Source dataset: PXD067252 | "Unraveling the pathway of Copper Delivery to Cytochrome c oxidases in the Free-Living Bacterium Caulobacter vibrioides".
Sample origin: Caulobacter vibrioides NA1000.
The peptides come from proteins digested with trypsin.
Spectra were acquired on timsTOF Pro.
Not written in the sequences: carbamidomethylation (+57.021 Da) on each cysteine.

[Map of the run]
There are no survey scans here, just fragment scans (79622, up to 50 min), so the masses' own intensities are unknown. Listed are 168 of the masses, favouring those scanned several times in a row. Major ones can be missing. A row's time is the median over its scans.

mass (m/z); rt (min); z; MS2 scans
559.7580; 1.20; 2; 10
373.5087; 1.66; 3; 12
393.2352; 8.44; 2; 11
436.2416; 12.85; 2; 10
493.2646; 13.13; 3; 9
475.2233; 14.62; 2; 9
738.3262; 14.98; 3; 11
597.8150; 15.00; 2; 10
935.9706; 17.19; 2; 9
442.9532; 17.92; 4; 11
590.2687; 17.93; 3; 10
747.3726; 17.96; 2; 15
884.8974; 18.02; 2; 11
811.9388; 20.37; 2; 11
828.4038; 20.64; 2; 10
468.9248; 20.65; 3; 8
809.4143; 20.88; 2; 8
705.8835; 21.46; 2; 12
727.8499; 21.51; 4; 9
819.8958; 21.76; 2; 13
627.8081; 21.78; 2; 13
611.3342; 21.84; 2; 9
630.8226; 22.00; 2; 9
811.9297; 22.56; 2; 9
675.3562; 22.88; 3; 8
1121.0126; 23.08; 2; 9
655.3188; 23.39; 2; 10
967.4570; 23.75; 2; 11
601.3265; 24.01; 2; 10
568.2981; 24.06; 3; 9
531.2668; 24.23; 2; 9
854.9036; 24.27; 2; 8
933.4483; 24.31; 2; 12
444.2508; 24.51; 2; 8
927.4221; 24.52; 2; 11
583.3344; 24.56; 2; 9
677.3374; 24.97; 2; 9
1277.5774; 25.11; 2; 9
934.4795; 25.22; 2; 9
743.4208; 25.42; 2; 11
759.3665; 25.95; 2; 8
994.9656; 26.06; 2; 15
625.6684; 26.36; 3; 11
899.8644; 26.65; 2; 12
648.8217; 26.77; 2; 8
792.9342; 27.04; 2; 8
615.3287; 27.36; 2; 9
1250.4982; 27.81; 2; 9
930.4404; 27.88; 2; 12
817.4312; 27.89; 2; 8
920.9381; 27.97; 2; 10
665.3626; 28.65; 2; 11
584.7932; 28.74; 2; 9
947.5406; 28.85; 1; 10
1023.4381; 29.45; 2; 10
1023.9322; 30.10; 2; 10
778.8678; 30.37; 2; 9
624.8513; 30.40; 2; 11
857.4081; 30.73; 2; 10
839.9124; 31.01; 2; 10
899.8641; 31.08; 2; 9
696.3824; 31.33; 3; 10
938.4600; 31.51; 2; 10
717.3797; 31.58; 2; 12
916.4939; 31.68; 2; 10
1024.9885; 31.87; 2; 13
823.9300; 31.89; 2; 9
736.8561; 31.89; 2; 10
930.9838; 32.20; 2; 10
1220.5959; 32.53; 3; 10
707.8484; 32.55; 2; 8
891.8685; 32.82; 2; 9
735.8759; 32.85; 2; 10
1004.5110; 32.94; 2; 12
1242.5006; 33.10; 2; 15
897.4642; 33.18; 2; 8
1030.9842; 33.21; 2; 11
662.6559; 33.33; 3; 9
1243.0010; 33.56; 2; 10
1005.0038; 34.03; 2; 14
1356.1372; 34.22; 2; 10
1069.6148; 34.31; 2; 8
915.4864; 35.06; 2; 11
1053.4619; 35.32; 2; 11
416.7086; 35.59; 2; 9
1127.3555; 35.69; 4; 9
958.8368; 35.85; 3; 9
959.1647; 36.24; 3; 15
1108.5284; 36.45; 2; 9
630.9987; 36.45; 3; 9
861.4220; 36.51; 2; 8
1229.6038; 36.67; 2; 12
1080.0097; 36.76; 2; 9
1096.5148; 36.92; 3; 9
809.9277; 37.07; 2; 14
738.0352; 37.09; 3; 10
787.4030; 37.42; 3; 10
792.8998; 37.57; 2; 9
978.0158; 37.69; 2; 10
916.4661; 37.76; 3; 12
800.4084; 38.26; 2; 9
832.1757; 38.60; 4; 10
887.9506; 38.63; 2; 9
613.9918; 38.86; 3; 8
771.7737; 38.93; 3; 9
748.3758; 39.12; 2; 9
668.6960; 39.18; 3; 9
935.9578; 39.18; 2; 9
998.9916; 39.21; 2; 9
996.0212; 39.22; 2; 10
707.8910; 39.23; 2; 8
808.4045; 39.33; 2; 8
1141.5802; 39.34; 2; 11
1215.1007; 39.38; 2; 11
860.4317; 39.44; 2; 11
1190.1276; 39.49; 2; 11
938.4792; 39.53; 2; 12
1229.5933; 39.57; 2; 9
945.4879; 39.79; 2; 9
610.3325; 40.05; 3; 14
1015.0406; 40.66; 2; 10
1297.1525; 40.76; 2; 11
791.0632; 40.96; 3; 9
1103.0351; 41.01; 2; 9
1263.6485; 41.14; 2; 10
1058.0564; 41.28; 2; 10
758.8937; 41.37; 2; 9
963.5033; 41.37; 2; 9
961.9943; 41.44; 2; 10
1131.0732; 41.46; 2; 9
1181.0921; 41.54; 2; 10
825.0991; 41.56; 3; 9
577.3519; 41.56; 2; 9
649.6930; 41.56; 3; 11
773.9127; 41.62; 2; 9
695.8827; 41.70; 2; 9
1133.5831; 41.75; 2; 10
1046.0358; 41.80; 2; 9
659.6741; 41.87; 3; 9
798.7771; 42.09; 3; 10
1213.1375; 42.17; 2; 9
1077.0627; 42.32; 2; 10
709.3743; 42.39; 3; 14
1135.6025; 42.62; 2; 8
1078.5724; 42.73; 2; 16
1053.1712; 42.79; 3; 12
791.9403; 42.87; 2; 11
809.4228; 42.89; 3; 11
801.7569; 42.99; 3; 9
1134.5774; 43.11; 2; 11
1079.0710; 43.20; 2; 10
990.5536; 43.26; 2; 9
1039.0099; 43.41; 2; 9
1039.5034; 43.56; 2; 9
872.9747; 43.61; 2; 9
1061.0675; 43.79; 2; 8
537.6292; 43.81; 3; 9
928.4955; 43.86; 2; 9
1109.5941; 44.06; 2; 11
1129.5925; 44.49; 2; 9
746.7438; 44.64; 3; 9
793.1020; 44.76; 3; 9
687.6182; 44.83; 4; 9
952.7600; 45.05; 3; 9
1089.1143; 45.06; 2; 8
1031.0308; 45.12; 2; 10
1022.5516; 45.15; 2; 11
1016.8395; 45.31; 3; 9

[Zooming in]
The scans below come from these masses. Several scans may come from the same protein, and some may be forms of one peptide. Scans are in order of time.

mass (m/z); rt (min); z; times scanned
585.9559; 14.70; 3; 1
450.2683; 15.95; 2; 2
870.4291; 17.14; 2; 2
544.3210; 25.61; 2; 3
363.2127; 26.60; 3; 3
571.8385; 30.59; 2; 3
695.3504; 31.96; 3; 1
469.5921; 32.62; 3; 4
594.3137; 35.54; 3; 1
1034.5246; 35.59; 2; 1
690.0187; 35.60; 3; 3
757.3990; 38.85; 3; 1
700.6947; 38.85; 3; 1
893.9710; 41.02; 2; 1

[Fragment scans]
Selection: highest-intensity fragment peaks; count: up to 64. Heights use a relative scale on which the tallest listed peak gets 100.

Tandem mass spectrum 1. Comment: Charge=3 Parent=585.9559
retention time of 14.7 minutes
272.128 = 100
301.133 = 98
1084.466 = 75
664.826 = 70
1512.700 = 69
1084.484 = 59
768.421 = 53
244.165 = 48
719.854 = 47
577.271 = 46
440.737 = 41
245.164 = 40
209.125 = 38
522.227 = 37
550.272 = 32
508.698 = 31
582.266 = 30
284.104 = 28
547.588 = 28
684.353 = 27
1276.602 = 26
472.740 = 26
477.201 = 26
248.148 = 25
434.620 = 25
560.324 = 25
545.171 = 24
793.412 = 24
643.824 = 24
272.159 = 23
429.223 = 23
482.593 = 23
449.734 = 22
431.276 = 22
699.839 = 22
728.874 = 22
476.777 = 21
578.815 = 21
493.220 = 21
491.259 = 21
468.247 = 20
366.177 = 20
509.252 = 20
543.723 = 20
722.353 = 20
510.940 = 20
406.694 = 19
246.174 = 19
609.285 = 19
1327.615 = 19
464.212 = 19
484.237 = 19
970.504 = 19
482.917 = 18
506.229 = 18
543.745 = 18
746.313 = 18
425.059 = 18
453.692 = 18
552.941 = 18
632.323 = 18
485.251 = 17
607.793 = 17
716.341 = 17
Best candidate: YHKPTGLM(ox)TTHNDPK 0.90
Source protein: Pseudouridine synthase (CCNA_00230, A0A0H3C6A3)
Annotated peaks: 244.165 = y_2+, 272.159 = int(TGL), 301.133 = b_2+, 406.694 = y_7++, 429.223 = b_3+, 472.740 = b_8++, 509.252 = b_4-NH3+, 684.353 = b_6+, 719.854 = y_13-NH3++, 1327.615 = y_12+, 1512.700 = b_13+

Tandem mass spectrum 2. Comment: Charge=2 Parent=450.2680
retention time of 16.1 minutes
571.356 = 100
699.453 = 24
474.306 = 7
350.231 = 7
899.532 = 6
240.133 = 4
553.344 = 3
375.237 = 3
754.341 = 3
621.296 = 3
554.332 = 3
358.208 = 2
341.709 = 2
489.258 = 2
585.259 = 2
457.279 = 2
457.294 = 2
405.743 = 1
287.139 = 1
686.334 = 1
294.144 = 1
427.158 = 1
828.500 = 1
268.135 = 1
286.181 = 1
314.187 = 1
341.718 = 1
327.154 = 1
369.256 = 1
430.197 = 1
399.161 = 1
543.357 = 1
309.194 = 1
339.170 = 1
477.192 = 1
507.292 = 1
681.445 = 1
Best candidate: AEKPVLSR 0.99
Source protein: Ribosome-recycling factor (frr, B8GWS0)
Annotated peaks: 286.181 = y_5++, 341.718 = y_6-NH3++, 350.231 = y_6++, 358.208 = y_3-NH3+, 375.237 = y_3+, 405.743 = y_7-H2O++, 457.279 = y_4-NH3+, 474.306 = y_4+, 507.292 = b_5-H2O+, 553.344 = y_5-H2O+, 554.332 = y_5-NH3+, 571.356 = y_5+, 681.445 = y_6-H2O+, 699.453 = y_6+, 828.500 = y_7+, 899.532 = prec+

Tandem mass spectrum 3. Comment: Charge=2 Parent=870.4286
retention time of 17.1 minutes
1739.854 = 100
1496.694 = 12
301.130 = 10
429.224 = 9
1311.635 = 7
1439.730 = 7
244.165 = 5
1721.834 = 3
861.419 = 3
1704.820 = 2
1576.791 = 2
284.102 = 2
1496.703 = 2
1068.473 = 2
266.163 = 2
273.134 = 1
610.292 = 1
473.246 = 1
Compared with scan 1, this peptide measures about 16.00 Da lighter. Recurring here: scan 1's b_2+, b_3+ and y_2+. Moved by the same mass: scan 1's b_13+ to 1496.694, y_12+ to 1311.635.
Best candidate: YHKPTGLMTTHNDPK 0.90
Source protein: Pseudouridine synthase (CCNA_00230, A0A0H3C6A3)
Annotated peaks: 244.165 = y_2+, 273.134 = a_2+, 301.130 = b_2+, 429.224 = b_3+, 610.292 = y_5+, 861.419 = prec-H2O++, 1311.635 = y_12+, 1439.730 = y_13+, 1496.694 = b_13+, 1576.791 = y_14+, 1739.854 = prec+

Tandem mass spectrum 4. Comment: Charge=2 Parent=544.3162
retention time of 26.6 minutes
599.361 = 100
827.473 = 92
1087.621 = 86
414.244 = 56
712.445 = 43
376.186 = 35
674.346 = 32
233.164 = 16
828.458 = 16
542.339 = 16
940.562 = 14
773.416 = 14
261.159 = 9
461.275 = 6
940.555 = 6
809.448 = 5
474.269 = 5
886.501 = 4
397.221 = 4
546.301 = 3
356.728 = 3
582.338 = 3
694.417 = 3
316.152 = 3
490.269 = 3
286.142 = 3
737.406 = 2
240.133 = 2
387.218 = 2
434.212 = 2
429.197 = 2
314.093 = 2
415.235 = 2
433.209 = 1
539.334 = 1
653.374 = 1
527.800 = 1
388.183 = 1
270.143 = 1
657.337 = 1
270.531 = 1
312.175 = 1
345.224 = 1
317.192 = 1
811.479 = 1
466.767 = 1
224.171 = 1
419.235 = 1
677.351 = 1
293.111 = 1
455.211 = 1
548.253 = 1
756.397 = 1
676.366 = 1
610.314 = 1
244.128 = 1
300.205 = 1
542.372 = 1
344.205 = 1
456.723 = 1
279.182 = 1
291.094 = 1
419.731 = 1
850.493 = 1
Best candidate: FIDIGKPAAR 0.99
Source protein: Pseudouridine synthase (CCNA_00230, A0A0H3C6A3)
Annotated peaks: 233.164 = a_2+, 240.133 = int(PAA), 261.159 = b_2+, 286.142 = int(DIG), 317.192 = y_3+, 356.728 = y_7++, 376.186 = b_3+, 397.221 = y_4-NH3+, 414.244 = y_4+, 542.339 = y_5+, 582.338 = y_6-NH3+, 599.361 = y_6+, 712.445 = y_7+, 827.473 = y_8+, 940.555 = y_9+, 1087.621 = prec+
Probably co-isolated: SDLVEAEVAR, charge 2, m/z 544.78; its peaks: 316.152 = b_3+, 345.224 = y_3+, 474.269 = y_4+, 674.346 = y_6+, 773.416 = y_7+, 886.501 = y_8+

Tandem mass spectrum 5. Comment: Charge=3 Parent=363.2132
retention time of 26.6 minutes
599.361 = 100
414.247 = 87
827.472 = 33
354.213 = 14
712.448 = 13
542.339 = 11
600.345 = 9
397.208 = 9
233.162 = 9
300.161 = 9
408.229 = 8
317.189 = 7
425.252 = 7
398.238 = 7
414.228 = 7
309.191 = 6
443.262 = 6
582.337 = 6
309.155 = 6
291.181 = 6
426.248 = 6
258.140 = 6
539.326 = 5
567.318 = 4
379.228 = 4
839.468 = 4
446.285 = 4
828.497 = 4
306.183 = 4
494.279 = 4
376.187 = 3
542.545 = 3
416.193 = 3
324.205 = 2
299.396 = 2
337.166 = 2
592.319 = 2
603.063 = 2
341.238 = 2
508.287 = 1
Same neutral mass as scan 4, at another charge and at about the same time. Shared peaks include scan 4's b_3+, y_3+, y_4+, y_5+, y_6+, y_7+ and y_8+.
Best candidate: FIDIGKPAAR 0.99
Source protein: Pseudouridine synthase (CCNA_00230, A0A0H3C6A3)
Annotated peaks: 233.162 = a_2+, 300.161 = y_3-NH3+, 317.189 = y_3+, 354.213 = int(GKPA), 376.187 = b_3+, 414.247 = y_4+, 542.339 = y_5+, 582.337 = y_6-NH3+, 599.361 = y_6+, 712.448 = y_7+, 827.472 = y_8+

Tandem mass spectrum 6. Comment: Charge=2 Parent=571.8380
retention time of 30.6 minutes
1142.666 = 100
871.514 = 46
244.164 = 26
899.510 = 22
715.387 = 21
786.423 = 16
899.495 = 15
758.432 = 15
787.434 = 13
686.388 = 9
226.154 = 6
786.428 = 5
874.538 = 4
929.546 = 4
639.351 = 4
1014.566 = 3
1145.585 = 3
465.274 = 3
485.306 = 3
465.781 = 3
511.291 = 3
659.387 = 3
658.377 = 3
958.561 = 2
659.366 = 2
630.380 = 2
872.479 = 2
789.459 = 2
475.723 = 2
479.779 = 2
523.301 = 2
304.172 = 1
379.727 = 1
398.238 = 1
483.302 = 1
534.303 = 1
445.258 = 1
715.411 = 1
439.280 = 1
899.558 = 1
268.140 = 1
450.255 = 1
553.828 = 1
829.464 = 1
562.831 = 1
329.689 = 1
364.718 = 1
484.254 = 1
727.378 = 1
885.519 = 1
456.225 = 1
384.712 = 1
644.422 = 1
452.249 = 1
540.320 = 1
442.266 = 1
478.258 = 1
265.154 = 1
Best candidate: GRPTVFGALPK 0.99
Source protein: Pseudouridine synthase (CCNA_00230, A0A0H3C6A3)
Annotated peaks: 226.154 = y_2-H2O+, 244.164 = y_2+, 329.689 = b_6++, 384.712 = b_8-H2O++, 450.255 = b_9++, 465.274 = y_9++, 483.302 = a_5+, 485.306 = y_5+, 511.291 = b_5+, 562.831 = prec-H2O++, 658.377 = b_6+, 715.387 = b_7+, 758.432 = a_8+, 786.423 = b_8+, 871.514 = a_9+, 899.510 = b_9+, 929.546 = y_9+, 1142.666 = prec+

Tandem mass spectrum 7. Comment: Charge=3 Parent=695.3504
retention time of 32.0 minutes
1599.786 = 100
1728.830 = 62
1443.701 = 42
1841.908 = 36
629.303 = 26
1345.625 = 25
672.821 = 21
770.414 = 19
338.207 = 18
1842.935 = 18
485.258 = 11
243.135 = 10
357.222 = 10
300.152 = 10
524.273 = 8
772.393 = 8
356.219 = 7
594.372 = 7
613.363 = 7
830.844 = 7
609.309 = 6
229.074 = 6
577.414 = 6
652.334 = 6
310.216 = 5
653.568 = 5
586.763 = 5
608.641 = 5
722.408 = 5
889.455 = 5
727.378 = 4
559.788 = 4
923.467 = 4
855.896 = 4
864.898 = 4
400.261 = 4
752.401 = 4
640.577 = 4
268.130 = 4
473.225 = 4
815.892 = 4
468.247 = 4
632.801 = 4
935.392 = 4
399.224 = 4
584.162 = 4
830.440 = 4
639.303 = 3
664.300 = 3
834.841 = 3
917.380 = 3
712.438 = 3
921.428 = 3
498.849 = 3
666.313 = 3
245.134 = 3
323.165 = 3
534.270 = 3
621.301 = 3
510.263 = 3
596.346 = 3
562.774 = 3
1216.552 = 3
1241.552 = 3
Best candidate: ELLEGVVSPENM(ox)PTGDRPK 0.90
Source protein: Pseudouridine synthase (CCNA_00230, A0A0H3C6A3)
Annotated peaks: 243.135 = b_2+, 338.207 = b_3-H2O+, 356.219 = b_3+, 399.224 = int(LEGV), 400.261 = y_3+, 485.258 = b_4+, 524.273 = b_5-H2O+, 629.303 = y_11++, 652.334 = y_18+++, 664.300 = y_12-NH3++, 672.821 = y_12++, 722.408 = b_7-H2O+, 752.401 = y_7-H2O+, 770.414 = y_7+, 855.896 = y_16-H2O++, 864.898 = y_16++, 1443.701 = y_13+, 1599.786 = y_15+, 1728.830 = y_16+, 1841.908 = y_17+

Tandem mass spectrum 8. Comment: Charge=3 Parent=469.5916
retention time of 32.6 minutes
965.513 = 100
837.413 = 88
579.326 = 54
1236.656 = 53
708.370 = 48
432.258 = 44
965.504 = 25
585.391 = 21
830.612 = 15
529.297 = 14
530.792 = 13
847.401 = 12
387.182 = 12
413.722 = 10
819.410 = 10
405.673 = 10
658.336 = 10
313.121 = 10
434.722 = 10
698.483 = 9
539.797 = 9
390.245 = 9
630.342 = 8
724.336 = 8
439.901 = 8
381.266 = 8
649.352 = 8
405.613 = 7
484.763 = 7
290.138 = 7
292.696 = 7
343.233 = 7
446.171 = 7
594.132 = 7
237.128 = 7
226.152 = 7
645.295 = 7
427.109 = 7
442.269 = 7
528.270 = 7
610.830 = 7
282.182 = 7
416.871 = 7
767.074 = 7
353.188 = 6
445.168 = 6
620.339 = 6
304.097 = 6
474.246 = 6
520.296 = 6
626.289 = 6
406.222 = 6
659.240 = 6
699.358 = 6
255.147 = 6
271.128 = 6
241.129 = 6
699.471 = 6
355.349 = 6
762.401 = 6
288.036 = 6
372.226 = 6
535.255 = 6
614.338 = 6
Best candidate: AVSALKEEFGSLR 0.99
Source protein: Ribosome-recycling factor (frr, B8GWS0)
Annotated peaks: 432.258 = y_4+, 442.269 = b_5+, 474.246 = y_8-H2O++, 530.792 = y_9-H2O++, 539.797 = y_9++, 579.326 = y_5+, 708.370 = y_6+, 819.410 = y_7-H2O+, 837.413 = y_7+, 965.504 = y_8+, 1236.656 = y_11+

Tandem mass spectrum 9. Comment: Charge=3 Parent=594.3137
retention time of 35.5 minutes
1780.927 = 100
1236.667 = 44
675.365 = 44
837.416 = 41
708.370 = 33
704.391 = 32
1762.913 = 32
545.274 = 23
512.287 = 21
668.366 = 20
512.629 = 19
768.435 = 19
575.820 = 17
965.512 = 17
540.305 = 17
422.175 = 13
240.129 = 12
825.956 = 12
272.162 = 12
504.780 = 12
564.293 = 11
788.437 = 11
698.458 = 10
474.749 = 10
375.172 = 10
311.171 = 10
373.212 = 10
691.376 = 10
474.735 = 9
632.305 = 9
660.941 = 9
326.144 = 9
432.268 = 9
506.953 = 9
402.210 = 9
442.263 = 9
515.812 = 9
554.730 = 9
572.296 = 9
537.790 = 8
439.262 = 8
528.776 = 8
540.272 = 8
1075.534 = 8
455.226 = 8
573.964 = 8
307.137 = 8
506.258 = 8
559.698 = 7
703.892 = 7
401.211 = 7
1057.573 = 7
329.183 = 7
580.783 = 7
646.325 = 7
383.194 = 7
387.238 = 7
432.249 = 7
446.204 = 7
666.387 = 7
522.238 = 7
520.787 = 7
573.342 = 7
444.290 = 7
Relative to scan 8, this peptide measures about 374.17 Da heavier. Shared peaks include that scan's y_4+, y_6+, y_7+, y_8+ and y_11+.
Best candidate: MDKAVSALKEEFGSLR 0.99
Source protein: Ribosome-recycling factor (frr, B8GWS0)
Annotated peaks: 272.162 = int(SAL), 329.183 = int(AVSA), 375.172 = b_3+, 432.249 = y_4+, 446.204 = b_4+, 474.749 = y_8-NH3++, 528.776 = b_10-NH3++, 545.274 = b_5+, 632.305 = b_6+, 668.366 = y_12++, 703.892 = y_13++, 708.370 = y_6+, 837.416 = y_7+, 965.512 = y_8+, 1236.667 = y_11+, 1780.927 = prec+

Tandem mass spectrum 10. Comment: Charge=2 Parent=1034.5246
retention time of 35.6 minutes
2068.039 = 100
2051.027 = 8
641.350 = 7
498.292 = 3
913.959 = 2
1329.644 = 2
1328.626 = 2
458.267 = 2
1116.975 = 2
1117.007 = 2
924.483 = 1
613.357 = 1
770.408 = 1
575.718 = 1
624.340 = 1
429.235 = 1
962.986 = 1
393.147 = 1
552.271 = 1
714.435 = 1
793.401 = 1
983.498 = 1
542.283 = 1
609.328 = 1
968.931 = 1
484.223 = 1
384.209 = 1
Best candidate: ELLEGVVSPENMPTGDRPK 0.60
Source protein: Pseudouridine synthase (CCNA_00230, A0A0H3C6A3), if the peptide is right
Annotated peaks: 542.283 = b_5+, 613.357 = a_6+, 641.350 = b_6+, 770.408 = y_7+, 1328.626 = y_12+, 2068.039 = prec+

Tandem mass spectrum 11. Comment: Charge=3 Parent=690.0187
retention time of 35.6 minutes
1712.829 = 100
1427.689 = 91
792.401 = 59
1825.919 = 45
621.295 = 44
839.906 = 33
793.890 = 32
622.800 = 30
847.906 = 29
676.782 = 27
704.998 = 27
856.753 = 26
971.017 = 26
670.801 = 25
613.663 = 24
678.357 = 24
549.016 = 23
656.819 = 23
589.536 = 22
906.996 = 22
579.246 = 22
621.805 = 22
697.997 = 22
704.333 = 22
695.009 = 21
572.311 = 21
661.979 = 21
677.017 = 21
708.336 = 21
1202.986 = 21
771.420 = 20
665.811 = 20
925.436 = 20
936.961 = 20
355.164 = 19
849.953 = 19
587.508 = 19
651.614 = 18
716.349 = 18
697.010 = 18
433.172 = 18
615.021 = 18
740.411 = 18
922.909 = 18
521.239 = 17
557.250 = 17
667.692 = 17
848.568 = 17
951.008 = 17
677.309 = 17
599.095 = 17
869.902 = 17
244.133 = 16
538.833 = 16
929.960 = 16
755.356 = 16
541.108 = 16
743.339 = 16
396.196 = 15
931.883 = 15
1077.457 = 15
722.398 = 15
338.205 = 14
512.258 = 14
Compared with scan 7, this peptide measures about 16.00 Da lighter. Shifted by that mass, divided by the ion's charge: scan 7's y_11++ to 621.295, y_13+ to 1427.689, y_16+ to 1712.829, y_17+ to 1825.919.
Best candidate: ELLEGVVSPENMPTGDRPK 0.90
Source protein: Pseudouridine synthase (CCNA_00230, A0A0H3C6A3)
Annotated peaks: 338.205 = b_3-H2O+, 572.311 = y_5+, 621.295 = y_11++, 722.398 = b_7-H2O+, 740.411 = b_7+, 792.401 = y_15++, 847.906 = y_16-H2O++, 1427.689 = y_13+, 1712.829 = y_16+, 1825.919 = y_17+

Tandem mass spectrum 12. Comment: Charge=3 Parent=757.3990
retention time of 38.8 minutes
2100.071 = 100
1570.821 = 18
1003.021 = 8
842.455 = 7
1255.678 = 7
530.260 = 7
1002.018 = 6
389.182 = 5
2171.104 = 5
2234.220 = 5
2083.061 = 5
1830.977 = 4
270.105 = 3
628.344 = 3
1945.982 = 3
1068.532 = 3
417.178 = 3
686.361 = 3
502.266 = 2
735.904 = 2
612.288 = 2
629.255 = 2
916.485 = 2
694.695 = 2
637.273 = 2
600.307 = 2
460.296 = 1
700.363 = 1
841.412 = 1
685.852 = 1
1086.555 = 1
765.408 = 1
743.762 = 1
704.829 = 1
Best candidate: VAPGDFLTVDGQLVAEREPTR 0.99
Source protein: Pseudouridine synthase (CCNA_00230, A0A0H3C6A3)
Annotated peaks: 417.178 = int(PGDF), 502.266 = y_4+, 530.260 = int(PGDFL), 628.344 = y_11++, 685.852 = y_12++, 700.363 = b_7+, 841.412 = y_7-NH3+, 842.455 = y_15++, 1002.018 = y_18++, 1255.678 = y_11+, 1570.821 = y_14+, 1830.977 = y_16+, 1945.982 = y_17+, 2083.061 = y_19-NH3+, 2100.071 = y_19+, 2171.104 = y_20+

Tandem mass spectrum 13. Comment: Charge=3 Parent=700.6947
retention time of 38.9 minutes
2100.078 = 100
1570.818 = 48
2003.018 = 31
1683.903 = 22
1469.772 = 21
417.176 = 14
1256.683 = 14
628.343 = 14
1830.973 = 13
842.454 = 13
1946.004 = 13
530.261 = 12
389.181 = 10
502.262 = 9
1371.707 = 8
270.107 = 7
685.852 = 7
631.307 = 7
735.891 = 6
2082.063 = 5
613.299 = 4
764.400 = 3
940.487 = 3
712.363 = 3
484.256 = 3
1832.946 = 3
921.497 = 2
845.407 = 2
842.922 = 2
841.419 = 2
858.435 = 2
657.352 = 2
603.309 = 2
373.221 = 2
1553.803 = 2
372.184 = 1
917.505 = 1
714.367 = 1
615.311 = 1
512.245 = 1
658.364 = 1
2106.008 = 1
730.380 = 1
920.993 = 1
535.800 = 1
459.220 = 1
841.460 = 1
Relative to scan 12, this peptide measures about 170.11 Da lighter. Shared peaks include that scan's y_4+, y_11++, y_12++, y_14+, y_15++, y_16+ and y_17+. Moved by the same mass: that scan's b_7+ to 530.261 (b_5+ here).
Best candidate: PGDFLTVDGQLVAEREPTR 0.99
Source protein: Pseudouridine synthase (CCNA_00230, A0A0H3C6A3)
Annotated peaks: 270.107 = b_3+, 373.221 = y_3+, 389.181 = a_4+, 417.176 = b_4+, 484.256 = y_4-H2O+, 502.262 = y_4+, 512.245 = b_5-H2O+, 530.261 = b_5+, 535.800 = y_9++, 613.299 = b_6-H2O+, 628.343 = y_11++, 631.307 = b_6+, 658.364 = y_5+, 685.852 = y_12++, 712.363 = b_7-H2O+, 730.380 = b_7+, 841.419 = y_7-NH3+, 842.454 = y_15++, 845.407 = b_8+, 858.435 = y_7+, 940.487 = y_8-NH3+, 1469.772 = y_13+, 1553.803 = y_14-NH3+, 1570.818 = y_14+, 1683.903 = y_15+, 1830.973 = y_16+, 1946.004 = y_17+, 2003.018 = y_18+, 2100.078 = prec+

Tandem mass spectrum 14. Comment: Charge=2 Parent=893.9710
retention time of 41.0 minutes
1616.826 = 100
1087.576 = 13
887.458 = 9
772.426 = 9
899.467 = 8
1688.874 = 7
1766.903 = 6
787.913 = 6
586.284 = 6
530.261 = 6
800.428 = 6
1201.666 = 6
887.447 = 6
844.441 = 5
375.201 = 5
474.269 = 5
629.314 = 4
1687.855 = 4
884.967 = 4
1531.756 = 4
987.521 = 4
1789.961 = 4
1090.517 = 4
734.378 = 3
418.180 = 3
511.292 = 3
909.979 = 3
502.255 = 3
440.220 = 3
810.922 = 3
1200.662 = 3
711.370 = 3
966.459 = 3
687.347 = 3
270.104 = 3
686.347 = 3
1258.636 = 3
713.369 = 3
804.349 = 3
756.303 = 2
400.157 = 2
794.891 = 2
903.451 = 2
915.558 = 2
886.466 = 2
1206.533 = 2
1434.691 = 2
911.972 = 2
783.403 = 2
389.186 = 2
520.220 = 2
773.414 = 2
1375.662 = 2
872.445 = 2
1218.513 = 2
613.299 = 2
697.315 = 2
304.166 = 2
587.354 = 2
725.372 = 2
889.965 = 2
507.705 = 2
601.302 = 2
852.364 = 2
Compared with scan 12, the neutral mass is about 483.25 Da lighter. Shifted by that mass: scan 12's y_11+ to 772.426 (y_7+ here), y_14+ to 1087.576 (y_10+ here), y_19+ to 1616.826 (y_15+ here), y_20+ to 1687.855 (y_16+ here).
Best candidate: VAPGDFLTVDGQLVAER 0.99
Source protein: Pseudouridine synthase (CCNA_00230, A0A0H3C6A3)
Annotated peaks: 304.166 = y_2+, 375.201 = y_3+, 440.220 = b_5+, 474.269 = y_4+, 530.261 = int(PGDFL), 587.354 = y_5+, 772.426 = y_7+, 783.403 = b_8-H2O+, 844.441 = y_16++, 884.967 = prec-H2O++, 887.458 = y_8+, 1087.576 = y_10+, 1200.662 = y_11+, 1616.826 = y_15+, 1687.855 = y_16+

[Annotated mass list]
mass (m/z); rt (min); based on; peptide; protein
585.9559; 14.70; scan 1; YHKPTGLM(ox)TTHNDPK; Pseudouridine synthase (A0A0H3C6A3)
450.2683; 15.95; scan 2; AEKPVLSR; frr
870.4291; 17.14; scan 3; YHKPTGLMTTHNDPK; Pseudouridine synthase (A0A0H3C6A3)
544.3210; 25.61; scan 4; FIDIGKPAAR; Pseudouridine synthase (A0A0H3C6A3)
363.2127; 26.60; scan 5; FIDIGKPAAR; Pseudouridine synthase (A0A0H3C6A3)
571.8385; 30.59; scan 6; GRPTVFGALPK; Pseudouridine synthase (A0A0H3C6A3)
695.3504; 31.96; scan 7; ELLEGVVSPENM(ox)PTGDRPK; Pseudouridine synthase (A0A0H3C6A3)
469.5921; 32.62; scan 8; AVSALKEEFGSLR; frr
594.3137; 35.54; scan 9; MDKAVSALKEEFGSLR; frr
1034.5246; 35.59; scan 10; ELLEGVVSPENMPTGDRPK (uncertain); Pseudouridine synthase (A0A0H3C6A3), if the peptide is right
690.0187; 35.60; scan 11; ELLEGVVSPENMPTGDRPK; Pseudouridine synthase (A0A0H3C6A3)
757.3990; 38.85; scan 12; VAPGDFLTVDGQLVAEREPTR; Pseudouridine synthase (A0A0H3C6A3)
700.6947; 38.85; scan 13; PGDFLTVDGQLVAEREPTR; Pseudouridine synthase (A0A0H3C6A3)
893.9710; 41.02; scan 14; VAPGDFLTVDGQLVAER; Pseudouridine synthase (A0A0H3C6A3)

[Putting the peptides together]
- Scans 1, 3, 4, 5, 6, 7, 11, 12, 13 and 14: 7 peptides of Pseudouridine synthase (CCNA_00230, A0A0H3C6A3). These scans cover residues 66-86, 90-115, 260-278 and 364-373 of its 412 residues. Scan 10 may belong here too.
- Scans 2, 8 and 9: 3 peptides of Ribosome-recycling factor (frr, B8GWS0). These scans cover residues 4-11 and 16-31 of its 188 residues.